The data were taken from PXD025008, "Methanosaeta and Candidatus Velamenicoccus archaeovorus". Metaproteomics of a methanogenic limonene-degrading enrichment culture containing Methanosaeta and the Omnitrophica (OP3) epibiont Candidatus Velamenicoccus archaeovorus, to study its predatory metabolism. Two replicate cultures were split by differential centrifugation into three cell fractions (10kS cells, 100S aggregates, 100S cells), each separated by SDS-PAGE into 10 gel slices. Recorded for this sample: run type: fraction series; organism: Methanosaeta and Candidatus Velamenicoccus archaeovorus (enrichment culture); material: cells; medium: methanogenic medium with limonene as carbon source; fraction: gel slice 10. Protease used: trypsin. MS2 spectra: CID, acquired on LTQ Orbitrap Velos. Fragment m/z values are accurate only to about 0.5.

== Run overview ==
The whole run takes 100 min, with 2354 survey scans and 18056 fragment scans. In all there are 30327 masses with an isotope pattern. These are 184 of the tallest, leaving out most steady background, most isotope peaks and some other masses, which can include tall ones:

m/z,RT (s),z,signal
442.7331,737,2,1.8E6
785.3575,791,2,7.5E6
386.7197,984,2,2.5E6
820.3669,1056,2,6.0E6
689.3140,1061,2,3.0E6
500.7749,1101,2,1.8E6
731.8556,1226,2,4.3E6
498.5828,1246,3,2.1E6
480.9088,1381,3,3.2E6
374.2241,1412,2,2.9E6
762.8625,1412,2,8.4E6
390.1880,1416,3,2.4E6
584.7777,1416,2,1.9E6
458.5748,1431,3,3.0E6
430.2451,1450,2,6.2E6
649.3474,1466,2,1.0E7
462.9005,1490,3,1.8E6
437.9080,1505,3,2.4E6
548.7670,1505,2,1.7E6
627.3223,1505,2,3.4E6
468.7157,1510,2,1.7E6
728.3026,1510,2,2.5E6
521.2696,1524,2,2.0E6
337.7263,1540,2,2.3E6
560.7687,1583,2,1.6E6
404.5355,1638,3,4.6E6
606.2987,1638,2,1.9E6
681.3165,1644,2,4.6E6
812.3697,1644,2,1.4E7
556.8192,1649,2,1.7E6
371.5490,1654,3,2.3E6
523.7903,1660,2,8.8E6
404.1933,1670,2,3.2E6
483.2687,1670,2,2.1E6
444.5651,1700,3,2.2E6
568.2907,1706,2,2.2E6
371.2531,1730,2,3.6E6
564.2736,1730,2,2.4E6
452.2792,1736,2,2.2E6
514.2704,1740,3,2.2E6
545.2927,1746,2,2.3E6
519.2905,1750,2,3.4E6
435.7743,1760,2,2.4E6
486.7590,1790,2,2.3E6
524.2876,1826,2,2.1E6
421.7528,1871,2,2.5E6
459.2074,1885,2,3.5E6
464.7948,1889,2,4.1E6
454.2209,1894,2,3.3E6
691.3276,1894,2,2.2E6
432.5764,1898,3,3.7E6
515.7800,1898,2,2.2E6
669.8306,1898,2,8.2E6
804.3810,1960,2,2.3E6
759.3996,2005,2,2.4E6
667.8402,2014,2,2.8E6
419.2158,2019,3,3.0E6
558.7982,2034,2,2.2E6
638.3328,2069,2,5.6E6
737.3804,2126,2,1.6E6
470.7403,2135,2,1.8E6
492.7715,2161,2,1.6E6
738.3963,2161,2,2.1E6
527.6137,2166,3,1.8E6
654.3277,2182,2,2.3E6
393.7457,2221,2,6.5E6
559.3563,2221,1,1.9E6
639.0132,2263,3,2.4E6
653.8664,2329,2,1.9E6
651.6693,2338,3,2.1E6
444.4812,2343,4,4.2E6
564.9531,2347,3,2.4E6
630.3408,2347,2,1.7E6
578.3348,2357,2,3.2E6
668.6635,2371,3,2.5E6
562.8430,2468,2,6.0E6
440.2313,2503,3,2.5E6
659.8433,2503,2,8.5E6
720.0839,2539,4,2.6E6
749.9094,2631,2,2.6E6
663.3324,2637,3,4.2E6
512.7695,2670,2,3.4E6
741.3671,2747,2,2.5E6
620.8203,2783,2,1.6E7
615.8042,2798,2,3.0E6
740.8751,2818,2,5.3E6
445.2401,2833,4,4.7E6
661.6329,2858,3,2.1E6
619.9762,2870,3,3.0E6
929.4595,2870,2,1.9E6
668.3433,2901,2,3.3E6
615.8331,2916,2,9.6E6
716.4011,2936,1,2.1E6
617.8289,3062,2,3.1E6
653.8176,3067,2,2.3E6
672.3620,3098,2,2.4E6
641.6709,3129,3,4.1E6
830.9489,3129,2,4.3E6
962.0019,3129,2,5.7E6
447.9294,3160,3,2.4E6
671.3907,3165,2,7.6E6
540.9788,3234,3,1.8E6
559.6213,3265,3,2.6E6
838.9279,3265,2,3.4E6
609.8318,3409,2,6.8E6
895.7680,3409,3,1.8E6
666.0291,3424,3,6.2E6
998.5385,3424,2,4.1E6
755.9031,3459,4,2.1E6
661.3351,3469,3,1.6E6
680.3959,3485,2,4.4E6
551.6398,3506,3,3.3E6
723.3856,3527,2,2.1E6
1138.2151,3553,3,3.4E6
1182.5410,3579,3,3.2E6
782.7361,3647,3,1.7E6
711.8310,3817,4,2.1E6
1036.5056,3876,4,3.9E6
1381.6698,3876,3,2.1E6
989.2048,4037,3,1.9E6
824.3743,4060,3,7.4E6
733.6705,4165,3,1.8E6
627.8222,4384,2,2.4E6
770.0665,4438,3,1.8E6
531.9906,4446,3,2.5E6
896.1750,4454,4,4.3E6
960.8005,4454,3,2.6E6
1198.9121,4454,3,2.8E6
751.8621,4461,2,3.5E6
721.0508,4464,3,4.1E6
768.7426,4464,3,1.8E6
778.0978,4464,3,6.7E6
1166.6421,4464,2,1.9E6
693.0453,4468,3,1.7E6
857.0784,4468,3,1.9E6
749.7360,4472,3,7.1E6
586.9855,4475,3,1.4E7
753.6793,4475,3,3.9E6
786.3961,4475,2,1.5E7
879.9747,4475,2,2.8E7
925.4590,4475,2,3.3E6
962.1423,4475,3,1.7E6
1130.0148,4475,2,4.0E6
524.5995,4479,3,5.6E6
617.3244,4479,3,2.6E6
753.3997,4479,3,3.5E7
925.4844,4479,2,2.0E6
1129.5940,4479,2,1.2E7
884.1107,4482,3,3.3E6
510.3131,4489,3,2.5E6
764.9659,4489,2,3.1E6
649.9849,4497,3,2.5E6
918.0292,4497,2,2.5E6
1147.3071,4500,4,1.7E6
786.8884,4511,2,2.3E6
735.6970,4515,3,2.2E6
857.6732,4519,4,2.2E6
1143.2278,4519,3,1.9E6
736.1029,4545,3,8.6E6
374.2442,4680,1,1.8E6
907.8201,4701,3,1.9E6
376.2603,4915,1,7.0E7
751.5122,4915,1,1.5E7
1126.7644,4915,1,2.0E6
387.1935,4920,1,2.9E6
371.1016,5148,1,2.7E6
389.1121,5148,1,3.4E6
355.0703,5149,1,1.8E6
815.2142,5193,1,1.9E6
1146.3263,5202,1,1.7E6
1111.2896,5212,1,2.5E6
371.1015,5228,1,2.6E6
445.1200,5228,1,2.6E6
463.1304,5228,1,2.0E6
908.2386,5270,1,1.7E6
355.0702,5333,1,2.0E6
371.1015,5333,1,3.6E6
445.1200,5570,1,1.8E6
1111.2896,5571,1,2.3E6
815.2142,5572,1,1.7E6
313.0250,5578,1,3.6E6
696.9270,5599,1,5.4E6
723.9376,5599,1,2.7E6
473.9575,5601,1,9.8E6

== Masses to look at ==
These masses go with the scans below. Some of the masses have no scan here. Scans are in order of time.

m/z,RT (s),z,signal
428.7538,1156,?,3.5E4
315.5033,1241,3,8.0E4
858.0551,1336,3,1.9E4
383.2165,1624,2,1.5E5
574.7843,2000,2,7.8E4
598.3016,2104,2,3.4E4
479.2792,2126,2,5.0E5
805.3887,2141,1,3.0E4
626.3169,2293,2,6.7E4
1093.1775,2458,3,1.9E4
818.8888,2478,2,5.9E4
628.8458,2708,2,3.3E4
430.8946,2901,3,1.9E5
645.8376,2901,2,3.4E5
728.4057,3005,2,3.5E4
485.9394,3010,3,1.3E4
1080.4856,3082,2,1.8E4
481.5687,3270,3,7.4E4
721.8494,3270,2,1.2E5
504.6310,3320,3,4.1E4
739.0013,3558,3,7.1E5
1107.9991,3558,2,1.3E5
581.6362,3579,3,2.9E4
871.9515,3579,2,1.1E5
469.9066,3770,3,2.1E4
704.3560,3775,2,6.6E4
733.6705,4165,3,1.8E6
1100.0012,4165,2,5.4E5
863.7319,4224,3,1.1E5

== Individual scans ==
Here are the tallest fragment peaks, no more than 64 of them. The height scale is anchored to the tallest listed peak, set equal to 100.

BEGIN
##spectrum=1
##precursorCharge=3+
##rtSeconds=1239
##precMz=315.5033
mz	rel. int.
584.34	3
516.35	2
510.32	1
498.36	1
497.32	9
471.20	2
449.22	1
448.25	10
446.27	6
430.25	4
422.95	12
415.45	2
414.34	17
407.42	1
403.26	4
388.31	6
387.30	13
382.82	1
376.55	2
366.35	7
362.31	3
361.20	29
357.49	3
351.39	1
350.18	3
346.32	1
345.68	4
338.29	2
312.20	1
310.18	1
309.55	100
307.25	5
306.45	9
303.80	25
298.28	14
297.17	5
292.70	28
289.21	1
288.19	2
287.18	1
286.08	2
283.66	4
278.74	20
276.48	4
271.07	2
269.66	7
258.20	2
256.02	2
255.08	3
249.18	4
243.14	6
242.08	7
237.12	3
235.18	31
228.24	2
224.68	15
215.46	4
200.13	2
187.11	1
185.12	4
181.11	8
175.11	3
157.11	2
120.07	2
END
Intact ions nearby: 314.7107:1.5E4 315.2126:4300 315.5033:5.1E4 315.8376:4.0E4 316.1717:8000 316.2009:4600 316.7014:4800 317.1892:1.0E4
Annotation: y1 175.11; y3 361.20; y4 448.25; y4++ 224.68; y5++ 298.28; b2 237.12; b3 350.18; b4 497.32; b4++ 249.18; b5 584.34; b5++ 292.70; y7-H2O++ 414.34; parent-H2O+++ 309.55; y3 iso1 362.31; y4 iso1 449.22; b4 iso1 498.36
What it could be: {"VHIFSGER": "very high, 99%"}

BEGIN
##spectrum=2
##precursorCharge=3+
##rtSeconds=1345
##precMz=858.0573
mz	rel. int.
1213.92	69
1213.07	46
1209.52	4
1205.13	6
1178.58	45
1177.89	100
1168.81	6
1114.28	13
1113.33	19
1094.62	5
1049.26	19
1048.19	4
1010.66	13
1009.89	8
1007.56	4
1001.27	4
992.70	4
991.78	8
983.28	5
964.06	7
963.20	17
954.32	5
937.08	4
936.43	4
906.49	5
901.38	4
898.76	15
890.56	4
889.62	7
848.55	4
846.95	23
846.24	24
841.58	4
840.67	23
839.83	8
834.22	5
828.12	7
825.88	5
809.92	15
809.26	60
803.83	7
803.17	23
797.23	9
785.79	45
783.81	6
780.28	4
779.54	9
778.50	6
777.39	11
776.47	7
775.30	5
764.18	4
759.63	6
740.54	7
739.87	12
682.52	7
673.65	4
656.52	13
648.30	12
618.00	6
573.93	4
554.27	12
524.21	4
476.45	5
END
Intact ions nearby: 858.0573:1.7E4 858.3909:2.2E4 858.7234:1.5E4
Annotation: y6 648.30; y7 777.39; y8 906.49; y9 1007.56; y11 1209.52; b5 554.27; b12++ 618.00; b13++ 682.52; b14++ 739.87; b17++ 898.76; b18++ 963.20; b19++ 991.78; b20++ 1049.26; b21++ 1113.33; b22++ 1177.89; b22+++ 785.79; b23++ 1213.07; b23+++ 809.26; y7 iso1 778.50
What it could be: {"KPEAQPPVAQTSEDSTEEGDKEAE": "very high, 99%"}

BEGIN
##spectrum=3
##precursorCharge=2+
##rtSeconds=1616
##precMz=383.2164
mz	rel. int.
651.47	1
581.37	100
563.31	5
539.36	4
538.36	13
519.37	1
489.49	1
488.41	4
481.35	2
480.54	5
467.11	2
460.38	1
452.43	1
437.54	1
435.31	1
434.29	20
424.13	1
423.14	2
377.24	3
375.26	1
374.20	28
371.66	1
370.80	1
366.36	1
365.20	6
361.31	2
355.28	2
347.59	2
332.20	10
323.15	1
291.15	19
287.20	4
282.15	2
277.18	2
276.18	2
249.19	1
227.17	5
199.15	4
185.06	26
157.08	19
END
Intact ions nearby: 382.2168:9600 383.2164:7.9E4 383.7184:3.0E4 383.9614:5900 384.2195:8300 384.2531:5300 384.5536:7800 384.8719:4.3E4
Annotation: y3 377.24; y4 434.29; y5 581.37; y5++ 291.15; b2 185.06; b3 332.20; y1-H2O or a2 157.08; parent-H2O++ 374.20; y4 iso1 435.31
What it could be: {"ALFGTTR": "very high, 98%"}

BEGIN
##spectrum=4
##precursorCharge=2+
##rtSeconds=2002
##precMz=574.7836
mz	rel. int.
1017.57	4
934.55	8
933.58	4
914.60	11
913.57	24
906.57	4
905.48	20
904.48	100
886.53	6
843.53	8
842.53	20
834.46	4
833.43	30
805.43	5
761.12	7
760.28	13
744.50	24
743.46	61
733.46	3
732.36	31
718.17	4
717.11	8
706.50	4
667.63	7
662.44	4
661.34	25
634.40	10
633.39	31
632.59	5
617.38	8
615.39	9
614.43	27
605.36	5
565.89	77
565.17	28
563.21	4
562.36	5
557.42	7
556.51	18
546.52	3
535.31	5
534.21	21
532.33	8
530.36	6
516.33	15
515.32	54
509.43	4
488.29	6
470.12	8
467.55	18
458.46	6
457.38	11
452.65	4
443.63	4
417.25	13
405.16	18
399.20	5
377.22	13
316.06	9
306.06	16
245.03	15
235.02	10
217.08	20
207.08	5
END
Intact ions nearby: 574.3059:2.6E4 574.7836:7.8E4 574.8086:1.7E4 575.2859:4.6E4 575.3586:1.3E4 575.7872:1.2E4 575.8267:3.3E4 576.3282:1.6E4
Annotation: y4 532.33; y5 661.34; y6 732.36; y7 833.43; y8 904.48; y8++ 452.65; y9 1017.57; y9++ 509.43; b2 245.03; b3 316.06; b5 488.29; b6 617.38; y8-H2O 886.53; a2 217.08; b4 or y3 417.25; parent-H2O++ 565.89; y5 iso1 662.44; y6 iso1 733.46; y7 iso1 834.46; y8 iso1 905.48
What it could be: {"MIATAEDLER": "very high, 99%"}

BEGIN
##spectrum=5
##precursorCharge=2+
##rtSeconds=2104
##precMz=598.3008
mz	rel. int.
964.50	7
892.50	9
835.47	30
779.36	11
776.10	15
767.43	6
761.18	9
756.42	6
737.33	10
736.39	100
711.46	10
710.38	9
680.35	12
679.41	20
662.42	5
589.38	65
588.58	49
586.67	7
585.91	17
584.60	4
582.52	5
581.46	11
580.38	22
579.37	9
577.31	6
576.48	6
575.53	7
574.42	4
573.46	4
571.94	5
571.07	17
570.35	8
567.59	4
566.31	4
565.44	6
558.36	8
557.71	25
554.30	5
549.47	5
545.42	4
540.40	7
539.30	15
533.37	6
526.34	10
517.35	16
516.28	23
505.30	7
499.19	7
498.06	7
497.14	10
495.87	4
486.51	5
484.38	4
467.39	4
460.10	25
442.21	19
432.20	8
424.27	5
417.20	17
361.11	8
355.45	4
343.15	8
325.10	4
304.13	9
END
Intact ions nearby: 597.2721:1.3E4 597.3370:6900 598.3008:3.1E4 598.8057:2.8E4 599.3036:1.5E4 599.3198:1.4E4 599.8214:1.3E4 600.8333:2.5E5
Annotation: y2 304.13; y3 417.20; y4 516.28; y5 679.41; y6 736.39; y7 835.47; y8 964.50; y9++ 526.34; b4 361.11; b5 460.10; b8 779.36; b9 892.50; b4-H2O 343.15; b5-H2O 442.21; a5 432.20; parent-H2O++ 589.38; y6 iso1 737.33
What it could be: {"SGSEVGYVLER": "very high, 99%"}

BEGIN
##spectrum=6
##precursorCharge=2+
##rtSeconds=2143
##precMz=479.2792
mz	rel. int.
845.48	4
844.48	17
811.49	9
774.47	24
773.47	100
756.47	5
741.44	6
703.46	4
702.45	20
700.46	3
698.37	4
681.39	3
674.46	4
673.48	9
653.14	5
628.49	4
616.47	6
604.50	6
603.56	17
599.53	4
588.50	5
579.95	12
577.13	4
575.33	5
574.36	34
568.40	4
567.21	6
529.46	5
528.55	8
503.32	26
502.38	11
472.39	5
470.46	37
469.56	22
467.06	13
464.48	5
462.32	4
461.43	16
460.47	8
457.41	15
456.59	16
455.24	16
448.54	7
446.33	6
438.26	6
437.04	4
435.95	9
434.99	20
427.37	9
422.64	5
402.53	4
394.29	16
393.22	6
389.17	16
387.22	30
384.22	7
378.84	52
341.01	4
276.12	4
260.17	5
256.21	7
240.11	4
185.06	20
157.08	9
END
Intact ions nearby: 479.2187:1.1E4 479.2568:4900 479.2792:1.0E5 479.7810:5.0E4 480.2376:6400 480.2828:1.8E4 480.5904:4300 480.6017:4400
Annotation: -
What it could be: unidentified

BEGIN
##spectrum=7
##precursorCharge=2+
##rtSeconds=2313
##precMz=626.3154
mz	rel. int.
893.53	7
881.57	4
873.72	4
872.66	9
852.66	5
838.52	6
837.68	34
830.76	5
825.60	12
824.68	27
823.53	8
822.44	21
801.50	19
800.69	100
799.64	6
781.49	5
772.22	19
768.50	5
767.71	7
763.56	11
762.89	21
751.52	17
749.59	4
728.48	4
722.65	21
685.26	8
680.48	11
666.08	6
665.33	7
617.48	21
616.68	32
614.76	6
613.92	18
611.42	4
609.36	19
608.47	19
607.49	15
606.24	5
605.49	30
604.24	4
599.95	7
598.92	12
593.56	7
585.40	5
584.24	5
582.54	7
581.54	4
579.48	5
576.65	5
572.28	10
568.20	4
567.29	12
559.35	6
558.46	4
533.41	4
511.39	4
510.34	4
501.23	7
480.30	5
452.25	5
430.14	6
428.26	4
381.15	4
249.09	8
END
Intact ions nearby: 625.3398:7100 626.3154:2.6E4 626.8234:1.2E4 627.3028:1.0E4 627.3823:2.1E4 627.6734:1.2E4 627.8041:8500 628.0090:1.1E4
Annotation: y3 381.15; y4 480.30; y5 567.29; y6 680.48; y7 751.52; y8 822.44; y9 893.53; b4 430.14; b5 501.23; b6 572.28; b7 685.26; b8 772.22; y5 iso1 568.20; y8 iso1 823.53
What it could be: {"DDQAAALSVYAK": "very high, 99%"}

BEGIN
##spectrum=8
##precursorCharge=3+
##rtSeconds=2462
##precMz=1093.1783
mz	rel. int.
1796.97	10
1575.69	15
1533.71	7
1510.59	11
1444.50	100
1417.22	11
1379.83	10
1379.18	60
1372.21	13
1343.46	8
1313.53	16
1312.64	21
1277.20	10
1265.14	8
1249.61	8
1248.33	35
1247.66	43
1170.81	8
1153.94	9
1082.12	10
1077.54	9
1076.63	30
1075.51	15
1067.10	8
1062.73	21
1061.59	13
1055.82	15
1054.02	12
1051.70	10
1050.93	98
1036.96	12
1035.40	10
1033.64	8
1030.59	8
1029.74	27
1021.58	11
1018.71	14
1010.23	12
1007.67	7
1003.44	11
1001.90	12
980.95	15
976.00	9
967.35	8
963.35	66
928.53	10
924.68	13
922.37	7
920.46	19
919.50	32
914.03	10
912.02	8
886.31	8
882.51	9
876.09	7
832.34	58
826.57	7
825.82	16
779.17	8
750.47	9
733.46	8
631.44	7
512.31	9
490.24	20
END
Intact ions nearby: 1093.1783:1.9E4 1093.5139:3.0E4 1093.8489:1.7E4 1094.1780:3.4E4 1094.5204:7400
Annotation: -
What it could be: no reliable match

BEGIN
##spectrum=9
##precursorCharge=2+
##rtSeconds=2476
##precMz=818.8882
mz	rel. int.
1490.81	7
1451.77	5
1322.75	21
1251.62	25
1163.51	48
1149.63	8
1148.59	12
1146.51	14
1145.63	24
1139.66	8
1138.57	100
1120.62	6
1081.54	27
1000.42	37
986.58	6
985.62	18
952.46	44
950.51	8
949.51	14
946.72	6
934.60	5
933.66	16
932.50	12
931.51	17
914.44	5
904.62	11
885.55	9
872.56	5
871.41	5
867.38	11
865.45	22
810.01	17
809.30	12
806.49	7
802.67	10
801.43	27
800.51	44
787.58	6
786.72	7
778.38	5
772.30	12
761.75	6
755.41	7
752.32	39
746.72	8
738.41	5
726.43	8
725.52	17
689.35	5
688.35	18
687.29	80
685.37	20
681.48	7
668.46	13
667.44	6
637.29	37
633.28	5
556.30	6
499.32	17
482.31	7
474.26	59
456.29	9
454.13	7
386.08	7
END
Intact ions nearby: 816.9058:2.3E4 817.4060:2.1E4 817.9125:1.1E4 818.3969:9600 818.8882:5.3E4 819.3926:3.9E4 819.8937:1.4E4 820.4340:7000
Annotation: y4 474.26; y5 637.29; y6 752.32; y7 865.45; y8 952.46; y9 1081.54; y10 1138.57; y11 1251.62; y12 1322.75; y13 1451.77; b4 386.08; b5 499.32; b6 556.30; b7 685.37; b8 772.30; b9 885.55; b10 1000.42; b11 1163.51; b14 1490.81; y4-H2O 456.29; y10-H2O 1120.62; b5-NH3 482.31; b7-H2O 667.44; b8-NH3 755.41; b9-H2O 867.38; parent-H2O++ 810.01; y10 iso1 1139.66
What it could be: {"NAEALGESIDYPTEK": "very high, 99%"}

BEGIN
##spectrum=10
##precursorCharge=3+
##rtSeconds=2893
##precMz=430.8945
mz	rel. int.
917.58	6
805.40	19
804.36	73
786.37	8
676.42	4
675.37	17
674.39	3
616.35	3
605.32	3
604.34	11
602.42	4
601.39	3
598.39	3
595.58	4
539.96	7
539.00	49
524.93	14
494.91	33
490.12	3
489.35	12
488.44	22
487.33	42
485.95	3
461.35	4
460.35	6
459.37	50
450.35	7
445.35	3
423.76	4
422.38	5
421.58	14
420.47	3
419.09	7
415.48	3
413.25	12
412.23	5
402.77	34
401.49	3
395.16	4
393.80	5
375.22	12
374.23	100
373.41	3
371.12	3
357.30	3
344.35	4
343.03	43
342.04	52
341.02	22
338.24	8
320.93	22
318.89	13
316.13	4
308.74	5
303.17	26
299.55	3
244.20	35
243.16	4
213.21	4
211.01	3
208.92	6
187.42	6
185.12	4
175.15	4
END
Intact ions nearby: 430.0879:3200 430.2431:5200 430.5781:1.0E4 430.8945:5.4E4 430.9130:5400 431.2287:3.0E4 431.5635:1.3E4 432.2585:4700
Annotation: y1 175.15; y2 303.17; y3 374.23; y4 487.33; y4++ 244.20; y5 616.35; y5++ 308.74; y6++ 344.35; y9++ 524.93; b2 243.16; b5 604.34; b6 675.37; b6++ 338.24; b7 804.36; b7++ 402.77; b8 917.58; b8++ 459.37; b9++ 494.91; y5-H2O 598.39; b7-H2O 786.37; y3 iso1 375.22; b5 iso1 605.32; b6 iso1 676.42; b7 iso1 805.40
What it could be: {"IEFVDAEIAQR": "very high, 99%"}

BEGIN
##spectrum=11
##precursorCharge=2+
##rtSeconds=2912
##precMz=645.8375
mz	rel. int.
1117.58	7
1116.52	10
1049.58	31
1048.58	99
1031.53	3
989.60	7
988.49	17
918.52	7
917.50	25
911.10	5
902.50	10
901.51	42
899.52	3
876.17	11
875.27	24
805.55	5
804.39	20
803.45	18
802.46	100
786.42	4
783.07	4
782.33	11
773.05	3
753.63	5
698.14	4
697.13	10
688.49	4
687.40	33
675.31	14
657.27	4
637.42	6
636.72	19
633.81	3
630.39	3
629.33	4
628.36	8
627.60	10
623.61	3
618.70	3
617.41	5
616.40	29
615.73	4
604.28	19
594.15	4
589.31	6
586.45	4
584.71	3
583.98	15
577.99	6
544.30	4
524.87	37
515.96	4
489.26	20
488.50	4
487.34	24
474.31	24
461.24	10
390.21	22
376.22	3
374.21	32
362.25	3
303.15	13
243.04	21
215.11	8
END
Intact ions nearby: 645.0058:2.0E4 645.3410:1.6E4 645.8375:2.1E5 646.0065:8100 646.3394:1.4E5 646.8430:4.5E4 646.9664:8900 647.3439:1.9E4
The same neutral mass as scan 10, at another charge and at about the same time. Recurring here: scan 10's b6, b7, b8, y2, y3, y4, y5 and y9++.
Annotation: y2 303.15; y3 374.21; y4 487.34; y5 616.40; y6 687.40; y7 802.46; y8 901.51; y9 1048.58; y9++ 524.87; y10++ 589.31; b2 243.04; b3 390.21; b4 489.26; b5 604.28; b6 675.31; b7 804.39; b8 917.50; b9 988.49; b10 1116.52; y9-NH3 1031.53; b6-H2O 657.27; b7-H2O 786.42; b8-H2O 899.52; a2 215.11; a3 362.25; a4 461.24; parent-H2O++ 636.72; y4 iso1 488.50; y5 iso1 617.41; y6 iso1 688.49; y7 iso1 803.45; b7 iso1 805.55; y8 iso1 902.50; b8 iso1 918.52; b9 iso1 989.60; y9 iso1 1049.58; b10 iso1 1117.58
What it could be: {"IEFVDAEIAQR": "very high, 99%"}

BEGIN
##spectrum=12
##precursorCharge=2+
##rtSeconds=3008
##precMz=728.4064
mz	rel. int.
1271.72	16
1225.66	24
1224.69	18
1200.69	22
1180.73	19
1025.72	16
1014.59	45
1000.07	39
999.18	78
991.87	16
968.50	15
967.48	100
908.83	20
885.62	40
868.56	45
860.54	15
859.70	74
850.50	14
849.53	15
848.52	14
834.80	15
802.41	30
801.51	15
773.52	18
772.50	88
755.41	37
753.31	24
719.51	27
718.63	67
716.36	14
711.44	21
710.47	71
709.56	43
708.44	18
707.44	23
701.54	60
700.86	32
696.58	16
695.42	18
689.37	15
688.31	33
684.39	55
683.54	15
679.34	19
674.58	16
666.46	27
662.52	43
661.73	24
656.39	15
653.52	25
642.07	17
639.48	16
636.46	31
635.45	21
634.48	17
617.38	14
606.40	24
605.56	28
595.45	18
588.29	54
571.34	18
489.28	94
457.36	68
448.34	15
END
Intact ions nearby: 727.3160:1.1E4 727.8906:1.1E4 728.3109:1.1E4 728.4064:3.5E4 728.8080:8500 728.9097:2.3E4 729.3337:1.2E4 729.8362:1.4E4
Annotation: y4 489.28; y5 588.29; y6 701.54; y7 772.50; y8 885.62; y9 1014.59; y11 1200.69; y12 1271.72; y12++ 636.46; b6 571.34; b7 684.39; b8 755.41; b9 868.56; b10 967.48; b12 1180.73; b7-H2O 666.46; a7 656.39; y7 iso1 773.52; b10 iso1 968.50
What it could be: {"ALAGEEIAIVNVEK": "very high, 99%"}

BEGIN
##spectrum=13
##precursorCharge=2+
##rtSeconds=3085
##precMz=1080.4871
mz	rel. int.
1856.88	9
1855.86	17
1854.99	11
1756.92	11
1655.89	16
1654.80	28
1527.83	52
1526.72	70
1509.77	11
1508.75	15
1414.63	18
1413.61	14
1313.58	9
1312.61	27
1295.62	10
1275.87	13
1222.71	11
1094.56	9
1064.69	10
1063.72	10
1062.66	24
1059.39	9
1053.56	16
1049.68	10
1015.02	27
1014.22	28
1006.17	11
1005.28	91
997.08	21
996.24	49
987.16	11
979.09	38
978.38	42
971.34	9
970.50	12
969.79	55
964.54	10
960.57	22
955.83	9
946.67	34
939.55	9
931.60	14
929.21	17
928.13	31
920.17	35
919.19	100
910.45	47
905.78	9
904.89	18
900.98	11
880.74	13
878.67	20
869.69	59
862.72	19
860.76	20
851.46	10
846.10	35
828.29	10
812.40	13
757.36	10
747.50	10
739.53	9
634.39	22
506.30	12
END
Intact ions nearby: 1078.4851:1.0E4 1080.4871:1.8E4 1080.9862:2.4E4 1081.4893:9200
Annotation: y5 506.30; y6 634.39; y7 747.50; y11 1222.71; b9 1053.56; b11 1312.61; b12 1413.61; b13 1526.72; b14 1654.80; b15++ 878.67; b16 1854.99; b16++ 928.13; b7-H2O 757.36; b11-NH3 1295.62; b13-H2O 1508.75; a8 910.45; b18++ or y18-H2O++ 1014.22; b11 iso1 1313.58; b13-H2O iso1 1509.77; b13 iso1 1527.83; b14 iso1 1655.89
What it could be: {"DVSENTEYDKMTIQTVTAD": "very high, 99%"}

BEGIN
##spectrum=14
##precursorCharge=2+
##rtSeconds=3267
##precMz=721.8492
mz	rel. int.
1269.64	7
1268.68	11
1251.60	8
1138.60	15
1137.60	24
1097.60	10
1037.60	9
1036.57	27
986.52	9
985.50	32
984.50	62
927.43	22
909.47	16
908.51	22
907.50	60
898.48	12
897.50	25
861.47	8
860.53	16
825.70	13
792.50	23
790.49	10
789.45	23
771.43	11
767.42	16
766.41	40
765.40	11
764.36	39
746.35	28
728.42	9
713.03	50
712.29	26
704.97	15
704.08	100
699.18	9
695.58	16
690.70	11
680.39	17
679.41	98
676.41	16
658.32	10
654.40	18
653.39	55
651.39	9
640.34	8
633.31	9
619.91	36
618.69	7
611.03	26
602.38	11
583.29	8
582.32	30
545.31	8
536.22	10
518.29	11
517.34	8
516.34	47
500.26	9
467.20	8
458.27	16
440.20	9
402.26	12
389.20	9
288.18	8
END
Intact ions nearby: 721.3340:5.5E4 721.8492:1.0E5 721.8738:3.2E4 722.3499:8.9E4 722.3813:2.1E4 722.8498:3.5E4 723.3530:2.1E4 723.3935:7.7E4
Annotation: y3 402.26; y4 516.34; y5 679.41; y6 792.50; y7 907.50; y8 1036.57; y9 1137.60; y10++ 619.91; b5 536.22; b6 651.39; b7 764.36; b8 927.43; b11 1268.68; b4-H2O 389.20; b5-H2O 518.29; b6-H2O 633.31; b7-H2O 746.35; b11-NH3 1251.60; b3-H2O or y2 288.18; parent-H2O++ 713.03; y4 iso1 517.34; y5 iso1 680.39; b7 iso1 765.40; y7 iso1 908.51; y8 iso1 1037.60; y9 iso1 1138.60; b11 iso1 1269.64
What it could be: {"GFTTEDIYNNLR": "very high, 99%"}

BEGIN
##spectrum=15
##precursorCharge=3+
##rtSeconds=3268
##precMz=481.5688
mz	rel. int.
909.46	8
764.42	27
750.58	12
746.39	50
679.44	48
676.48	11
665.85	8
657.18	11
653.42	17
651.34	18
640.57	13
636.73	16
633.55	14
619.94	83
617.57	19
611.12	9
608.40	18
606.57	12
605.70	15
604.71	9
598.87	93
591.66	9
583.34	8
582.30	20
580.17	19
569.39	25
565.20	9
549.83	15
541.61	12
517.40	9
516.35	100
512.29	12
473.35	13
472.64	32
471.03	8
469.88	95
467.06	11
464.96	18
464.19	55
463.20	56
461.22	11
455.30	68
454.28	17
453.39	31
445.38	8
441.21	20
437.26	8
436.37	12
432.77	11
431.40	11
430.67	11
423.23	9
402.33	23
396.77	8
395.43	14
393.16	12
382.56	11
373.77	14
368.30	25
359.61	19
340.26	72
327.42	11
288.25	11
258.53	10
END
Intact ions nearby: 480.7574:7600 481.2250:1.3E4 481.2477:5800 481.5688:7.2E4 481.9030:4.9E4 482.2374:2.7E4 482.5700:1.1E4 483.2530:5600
Same neutral mass as scan 14, in a different charge state and at about the same time. The peaks in common include scan 14's b6, b7, y3, y4, y5 and y10++.
Annotation: y2 288.25; y3 402.33; y4 516.35; y5 679.44; y5++ 340.26; y6++ 396.77; y10++ 619.94; b6 651.34; b7 764.42; y7-H2O++ 445.38; b7-H2O 746.39; b8-H2O 909.46; b8-H2O++ 455.30; y9++ or b10-H2O++ 569.39; y4 iso1 517.40
What it could be: {"GFTTEDIYNNLR": "very high, 99%"}

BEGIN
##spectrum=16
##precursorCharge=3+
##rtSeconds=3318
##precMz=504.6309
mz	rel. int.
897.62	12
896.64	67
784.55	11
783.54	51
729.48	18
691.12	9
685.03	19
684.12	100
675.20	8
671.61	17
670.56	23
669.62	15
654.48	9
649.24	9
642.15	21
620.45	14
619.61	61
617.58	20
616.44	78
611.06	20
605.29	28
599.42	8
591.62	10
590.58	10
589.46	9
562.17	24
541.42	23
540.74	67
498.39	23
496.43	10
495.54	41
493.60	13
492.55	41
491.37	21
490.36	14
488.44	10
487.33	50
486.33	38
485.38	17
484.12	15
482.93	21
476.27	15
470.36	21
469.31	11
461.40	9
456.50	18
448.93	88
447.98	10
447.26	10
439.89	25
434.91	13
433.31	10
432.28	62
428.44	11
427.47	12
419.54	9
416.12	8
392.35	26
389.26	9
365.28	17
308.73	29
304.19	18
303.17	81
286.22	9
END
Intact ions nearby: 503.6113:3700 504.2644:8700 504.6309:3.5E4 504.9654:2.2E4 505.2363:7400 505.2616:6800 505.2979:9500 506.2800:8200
Annotation: y2 303.17; y3 432.28; y5 616.44; y6 729.48; y6++ 365.28; b4 470.36; b5 599.42; b7 783.54; b7++ 392.35; b8 896.64; b8++ 448.93; b10++ 540.74; b12++ 669.62; y2-NH3 286.22; y4-NH3 486.33; y3 iso1 433.31; y5 iso1 617.58; b7 iso1 784.55; b8 iso1 897.62
What it could be: {"KELVEALLIAEQR": "very high, 99%"}

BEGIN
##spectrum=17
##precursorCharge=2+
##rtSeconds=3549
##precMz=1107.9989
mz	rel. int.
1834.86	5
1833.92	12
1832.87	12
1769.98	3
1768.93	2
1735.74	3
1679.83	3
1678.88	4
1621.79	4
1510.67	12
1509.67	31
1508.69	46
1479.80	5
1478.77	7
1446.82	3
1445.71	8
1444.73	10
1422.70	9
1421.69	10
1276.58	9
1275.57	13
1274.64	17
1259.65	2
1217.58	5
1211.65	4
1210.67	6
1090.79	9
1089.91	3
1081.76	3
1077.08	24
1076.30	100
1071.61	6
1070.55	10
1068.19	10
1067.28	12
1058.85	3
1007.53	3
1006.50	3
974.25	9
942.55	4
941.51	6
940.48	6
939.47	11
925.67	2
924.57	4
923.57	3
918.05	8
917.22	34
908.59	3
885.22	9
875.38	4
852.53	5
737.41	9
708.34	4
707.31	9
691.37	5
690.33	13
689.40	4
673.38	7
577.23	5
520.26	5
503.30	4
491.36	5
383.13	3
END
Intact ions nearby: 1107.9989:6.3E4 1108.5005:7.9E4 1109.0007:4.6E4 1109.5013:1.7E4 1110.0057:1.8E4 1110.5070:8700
Annotation: y4 491.36; y6 737.41; y7 852.53; y8 939.47; y9 1070.55; y10 1217.58; y11 1274.64; y12 1421.69; y13 1508.69; y14 1621.79; y15 1678.88; y16 1735.74; y17 1832.87; y17++ 917.22; y18++ 974.25; b4 383.13; b8 707.31; b10 941.51; b15 1478.77; b6-NH3 520.26; b7-NH3 577.23; b8-H2O 689.40; b8-NH3 690.33; b10-H2O 923.57; b10-NH3 924.57; b13-NH3 1259.65; b8-NH3 iso1 691.37; b8 iso1 708.34; b10-NH3 iso1 925.67; y8 iso1 940.48; b10 iso1 942.55; y9 iso1 1071.61; y11 iso1 1275.57; y12 iso1 1422.70; b15 iso1 1479.80; y13 iso1 1509.67; y15 iso1 1679.83; y17 iso1 1833.92
What it could be: {"GPNNPGGISFGFMSDM[Oxidation]VQTSR": "very high, 99%"}

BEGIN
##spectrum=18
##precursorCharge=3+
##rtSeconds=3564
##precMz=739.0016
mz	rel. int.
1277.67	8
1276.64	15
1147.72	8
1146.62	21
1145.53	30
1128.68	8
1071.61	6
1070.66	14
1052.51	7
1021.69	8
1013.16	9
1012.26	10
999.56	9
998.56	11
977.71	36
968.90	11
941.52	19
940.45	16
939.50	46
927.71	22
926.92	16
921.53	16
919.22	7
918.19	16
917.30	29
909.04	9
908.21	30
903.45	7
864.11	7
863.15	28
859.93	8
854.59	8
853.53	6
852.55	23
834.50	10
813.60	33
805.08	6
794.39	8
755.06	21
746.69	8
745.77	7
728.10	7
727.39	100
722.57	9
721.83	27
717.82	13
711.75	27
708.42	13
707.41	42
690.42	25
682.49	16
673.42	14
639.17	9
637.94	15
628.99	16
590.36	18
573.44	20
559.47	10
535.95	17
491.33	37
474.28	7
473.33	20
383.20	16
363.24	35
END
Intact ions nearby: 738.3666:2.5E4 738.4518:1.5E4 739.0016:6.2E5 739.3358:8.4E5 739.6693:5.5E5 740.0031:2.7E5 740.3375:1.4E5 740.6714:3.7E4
The same neutral mass as scan 17, in a different charge state and at about the same time. Shared peaks include that scan's b4, b8, b10, y4, y7, y8 and y17++.
Annotation: y3 363.24; y4 491.33; y5 590.36; y7 852.55; y8 939.50; y9++ 535.95; y11++ 637.94; y12++ 711.75; y13++ 755.06; y17++ 917.30; b4 383.20; b8 707.41; b9 794.39; b10 941.52; b11 998.56; b12 1145.53; b13 1276.64; b14++ 682.49; b16++ 813.60; b17++ 863.15; b18++ 926.92; b19++ 977.71; y4-H2O 473.33; y9-H2O 1052.51; y11-H2O++ 628.99; y17-H2O++ 908.21; b8-NH3 690.42; b14-H2O++ 673.42; b12++ or y5-NH3 573.44; y9 or y20-H2O++ 1070.66; b8 iso1 708.42; y7 iso1 853.53; y8 iso1 940.45; b12 iso1 1146.62; b13 iso1 1277.67
What it could be: {"GPNNPGGISFGFMSDM[Oxidation]VQTSR": "very high, 99%"}

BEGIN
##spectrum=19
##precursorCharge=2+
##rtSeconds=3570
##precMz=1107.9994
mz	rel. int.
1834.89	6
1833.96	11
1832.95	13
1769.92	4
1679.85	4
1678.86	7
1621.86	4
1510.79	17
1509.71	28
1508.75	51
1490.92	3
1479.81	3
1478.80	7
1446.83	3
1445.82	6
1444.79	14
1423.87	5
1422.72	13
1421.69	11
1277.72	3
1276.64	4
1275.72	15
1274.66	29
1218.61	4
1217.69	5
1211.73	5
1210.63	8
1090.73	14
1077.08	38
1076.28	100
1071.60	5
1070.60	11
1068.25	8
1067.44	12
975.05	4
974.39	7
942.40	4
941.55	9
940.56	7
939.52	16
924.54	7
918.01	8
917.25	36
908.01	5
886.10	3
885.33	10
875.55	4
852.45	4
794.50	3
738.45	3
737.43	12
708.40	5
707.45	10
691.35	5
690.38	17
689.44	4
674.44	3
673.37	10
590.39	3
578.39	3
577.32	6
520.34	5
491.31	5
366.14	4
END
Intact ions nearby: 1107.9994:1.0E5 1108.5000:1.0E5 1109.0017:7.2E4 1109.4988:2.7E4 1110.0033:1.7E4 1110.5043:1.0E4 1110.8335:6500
Same precursor as scan 17 and at about the same time. Recurring here: scan 17's y10, y11, y12, y13, y14, y15, y17 and y17++.
Annotation: y4 491.31; y5 590.39; y6 737.43; y7 852.45; y8 939.52; y9 1070.60; y10 1217.69; y11 1274.66; y12 1421.69; y13 1508.75; y14 1621.86; y15 1678.86; y17 1832.95; y17++ 917.25; b8 707.45; b9 794.50; b10 941.55; b13 1276.64; b15 1478.80; y17-H2O++ 908.01; b4-NH3 366.14; b6-NH3 520.34; b7-NH3 577.32; b8-H2O 689.44; b8-NH3 690.38; b10-NH3 924.54; b8-NH3 iso1 691.35; b8 iso1 708.40; y6 iso1 738.45; y8 iso1 940.56; b10 iso1 942.40; y9 iso1 1071.60; y10 iso1 1218.61; y11 iso1 1275.72; b13 iso1 1277.72; b15 iso1 1479.81; y13 iso1 1509.71; y15 iso1 1679.85; y17 iso1 1833.96
What it could be: {"GPNNPGGISFGFMSDM[Oxidation]VQTSR": "very high, 99%"}

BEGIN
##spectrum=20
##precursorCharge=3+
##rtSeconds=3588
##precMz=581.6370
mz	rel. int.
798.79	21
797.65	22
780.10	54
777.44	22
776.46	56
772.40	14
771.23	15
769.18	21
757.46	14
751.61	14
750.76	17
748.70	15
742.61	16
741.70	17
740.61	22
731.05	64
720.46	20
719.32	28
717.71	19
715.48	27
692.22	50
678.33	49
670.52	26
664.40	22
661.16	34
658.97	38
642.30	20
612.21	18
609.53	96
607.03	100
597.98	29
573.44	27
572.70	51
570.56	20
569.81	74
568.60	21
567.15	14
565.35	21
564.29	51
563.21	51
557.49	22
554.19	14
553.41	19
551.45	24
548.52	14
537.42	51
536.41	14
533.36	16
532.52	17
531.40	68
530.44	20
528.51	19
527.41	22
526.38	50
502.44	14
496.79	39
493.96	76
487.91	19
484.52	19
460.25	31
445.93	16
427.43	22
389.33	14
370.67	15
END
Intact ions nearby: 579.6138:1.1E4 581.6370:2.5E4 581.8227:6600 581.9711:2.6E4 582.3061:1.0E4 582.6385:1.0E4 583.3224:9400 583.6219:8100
Annotation: y6 719.32; y7 776.46; y9++ 493.96; y10++ 537.42; y12++ 609.53; y13++ 658.97; y14++ 715.48; y15++ 780.10; b4 427.43; b5 526.38; b8 757.46; b10++ 484.52; b7 or b13++ 670.52; b5 iso1 527.41; y7 iso1 777.44
What it could be: {"AIELVGSSPIGWEDAAK": "very high, 99%"}

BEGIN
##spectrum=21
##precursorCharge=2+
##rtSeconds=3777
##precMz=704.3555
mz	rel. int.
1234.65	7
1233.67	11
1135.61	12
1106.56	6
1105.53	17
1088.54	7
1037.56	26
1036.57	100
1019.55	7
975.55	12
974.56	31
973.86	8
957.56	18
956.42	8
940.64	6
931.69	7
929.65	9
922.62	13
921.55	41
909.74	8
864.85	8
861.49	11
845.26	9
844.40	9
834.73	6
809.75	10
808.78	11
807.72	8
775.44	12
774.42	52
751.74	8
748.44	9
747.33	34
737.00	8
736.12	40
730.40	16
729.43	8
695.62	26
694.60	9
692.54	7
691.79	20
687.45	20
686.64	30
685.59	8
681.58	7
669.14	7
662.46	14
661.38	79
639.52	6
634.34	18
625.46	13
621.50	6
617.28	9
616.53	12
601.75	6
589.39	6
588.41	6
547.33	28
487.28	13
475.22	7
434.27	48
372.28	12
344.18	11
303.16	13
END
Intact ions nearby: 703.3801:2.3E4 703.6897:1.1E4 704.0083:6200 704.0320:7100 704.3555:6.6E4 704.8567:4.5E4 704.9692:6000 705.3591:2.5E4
Annotation: y2 303.16; y3 434.27; y4 547.33; y5 661.38; y6 774.42; y7 921.55; y8 1036.57; y9 1135.61; y10++ 625.46; y11++ 669.14; b4 372.28; b5 487.28; b6 634.34; b7 747.33; b8 861.49; b9 974.56; b10 1105.53; b11 1233.67; y8-NH3 1019.55; b6-NH3 617.28; b7-H2O 729.43; b7-NH3 730.40; b8-NH3 844.40; b9-NH3 957.56; b10-NH3 1088.54; a4 344.18; parent-H2O++ 695.62; y5 iso1 662.46; b7 iso1 748.44; y6 iso1 775.44; y7 iso1 922.62; b9 iso1 975.55; y8 iso1 1037.56; b10 iso1 1106.56; b11 iso1 1234.65
What it could be: {"ASNVDFLNLMQR": "very high, 99%"}

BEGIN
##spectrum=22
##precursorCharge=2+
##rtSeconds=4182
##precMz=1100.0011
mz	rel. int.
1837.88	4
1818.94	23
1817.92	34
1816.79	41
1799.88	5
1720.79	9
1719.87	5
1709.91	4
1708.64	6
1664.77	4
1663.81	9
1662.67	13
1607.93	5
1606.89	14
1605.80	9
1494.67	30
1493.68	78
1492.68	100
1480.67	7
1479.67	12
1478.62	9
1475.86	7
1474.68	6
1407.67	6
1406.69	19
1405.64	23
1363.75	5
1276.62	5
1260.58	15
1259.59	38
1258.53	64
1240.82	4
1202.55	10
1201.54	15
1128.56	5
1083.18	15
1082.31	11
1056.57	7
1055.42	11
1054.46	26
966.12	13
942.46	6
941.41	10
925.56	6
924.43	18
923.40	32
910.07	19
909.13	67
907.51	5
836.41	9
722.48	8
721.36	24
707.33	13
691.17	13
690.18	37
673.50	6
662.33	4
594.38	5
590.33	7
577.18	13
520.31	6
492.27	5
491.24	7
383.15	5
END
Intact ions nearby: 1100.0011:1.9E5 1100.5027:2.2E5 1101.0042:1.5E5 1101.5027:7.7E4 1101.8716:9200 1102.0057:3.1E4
Compared with scan 18, this peptide measures about 16.00 Da lighter. The peaks in common include that scan's b4, b8, b10, b13, y4 and y5. Shifted by that mass, divided by the ion's charge: scan 18's y7 to 836.41, y8 to 923.40, y17++ to 909.13.
Annotation: y4 491.24; y5 590.33; y6 721.36; y7 836.41; y8 923.40; y9 1054.46; y10 1201.54; y11 1258.53; y12 1405.64; y13 1492.68; y14 1605.80; y15 1662.67; y16 1719.87; y17 1816.79; y17++ 909.13; y18++ 966.12; b4 383.15; b7 594.38; b8 707.33; b10 941.41; b13 1276.62; b14 1363.75; b15 1478.62; b17 1708.64; y13-H2O 1474.68; y17-NH3 1799.88; b6-NH3 520.31; b7-NH3 577.18; b12-NH3 1128.56; y6 iso1 722.48; b10 iso1 942.46; y9 iso1 1055.42; y10 iso1 1202.55; y11 iso1 1259.59; y12 iso1 1406.69; y13 iso1 1493.68; y15 iso1 1663.81; y17 iso1 1817.92
What it could be: {"GPNNPGGISFGFMSDMVQTSR": "high, 95%"}

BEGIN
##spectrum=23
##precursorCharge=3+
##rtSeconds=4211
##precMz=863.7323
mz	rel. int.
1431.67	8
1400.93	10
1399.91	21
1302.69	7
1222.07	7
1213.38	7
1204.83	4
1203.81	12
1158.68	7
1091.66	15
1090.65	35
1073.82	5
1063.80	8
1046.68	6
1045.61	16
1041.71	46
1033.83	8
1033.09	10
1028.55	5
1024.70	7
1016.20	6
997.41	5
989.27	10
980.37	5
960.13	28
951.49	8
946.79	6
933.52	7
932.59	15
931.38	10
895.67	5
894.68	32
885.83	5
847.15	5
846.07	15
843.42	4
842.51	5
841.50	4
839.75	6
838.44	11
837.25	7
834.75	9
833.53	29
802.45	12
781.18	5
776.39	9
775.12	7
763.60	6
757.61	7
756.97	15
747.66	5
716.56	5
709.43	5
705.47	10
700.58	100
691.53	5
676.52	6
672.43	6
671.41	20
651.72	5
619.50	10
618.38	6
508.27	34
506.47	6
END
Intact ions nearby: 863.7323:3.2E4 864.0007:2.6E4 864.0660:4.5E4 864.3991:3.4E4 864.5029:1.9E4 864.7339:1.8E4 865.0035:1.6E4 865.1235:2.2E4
Annotation: y4 508.27; y5 671.41; y6 802.45; y7 931.38; y8 1045.61; y9 1158.68; y12++ 775.12; y15++ 932.59; y16++ 989.27; b12 1302.69; b13 1431.67; b13++ 716.56; b16++ 894.68; b17++ 960.13; y8-NH3 1028.55; b8-NH3 838.44; b18++ or b10 1041.71; y5 iso1 672.43; y8 iso1 1046.68
What it could be: {"ENLANALEGENFEINEMYPTYK": "very high, 99%"}

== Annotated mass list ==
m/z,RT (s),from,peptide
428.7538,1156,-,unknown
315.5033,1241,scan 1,VHIFSGER
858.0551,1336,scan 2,KPEAQPPVAQTSEDSTEEGDKEAE
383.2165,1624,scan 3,ALFGTTR
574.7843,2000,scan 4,MIATAEDLER
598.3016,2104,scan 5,SGSEVGYVLER
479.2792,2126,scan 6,unknown
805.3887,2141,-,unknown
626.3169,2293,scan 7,DDQAAALSVYAK
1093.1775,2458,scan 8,unknown
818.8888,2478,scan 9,NAEALGESIDYPTEK
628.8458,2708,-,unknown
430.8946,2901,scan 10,IEFVDAEIAQR
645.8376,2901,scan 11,IEFVDAEIAQR
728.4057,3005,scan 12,ALAGEEIAIVNVEK
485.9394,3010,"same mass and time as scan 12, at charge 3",ALAGEEIAIVNVEK
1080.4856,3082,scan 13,DVSENTEYDKMTIQTVTAD
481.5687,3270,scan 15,GFTTEDIYNNLR
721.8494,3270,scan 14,GFTTEDIYNNLR
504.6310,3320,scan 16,KELVEALLIAEQR
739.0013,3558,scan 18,GPNNPGGISFGFMSDM[Oxidation]VQTSR
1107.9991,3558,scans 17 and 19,GPNNPGGISFGFMSDM[Oxidation]VQTSR
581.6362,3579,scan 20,AIELVGSSPIGWEDAAK
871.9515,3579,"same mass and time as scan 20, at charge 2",AIELVGSSPIGWEDAAK
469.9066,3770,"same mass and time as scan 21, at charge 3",ASNVDFLNLMQR
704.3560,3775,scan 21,ASNVDFLNLMQR
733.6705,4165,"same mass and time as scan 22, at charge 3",GPNNPGGISFGFMSDMVQTSR
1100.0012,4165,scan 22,GPNNPGGISFGFMSDMVQTSR
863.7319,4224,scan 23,ENLANALEGENFEINEMYPTYK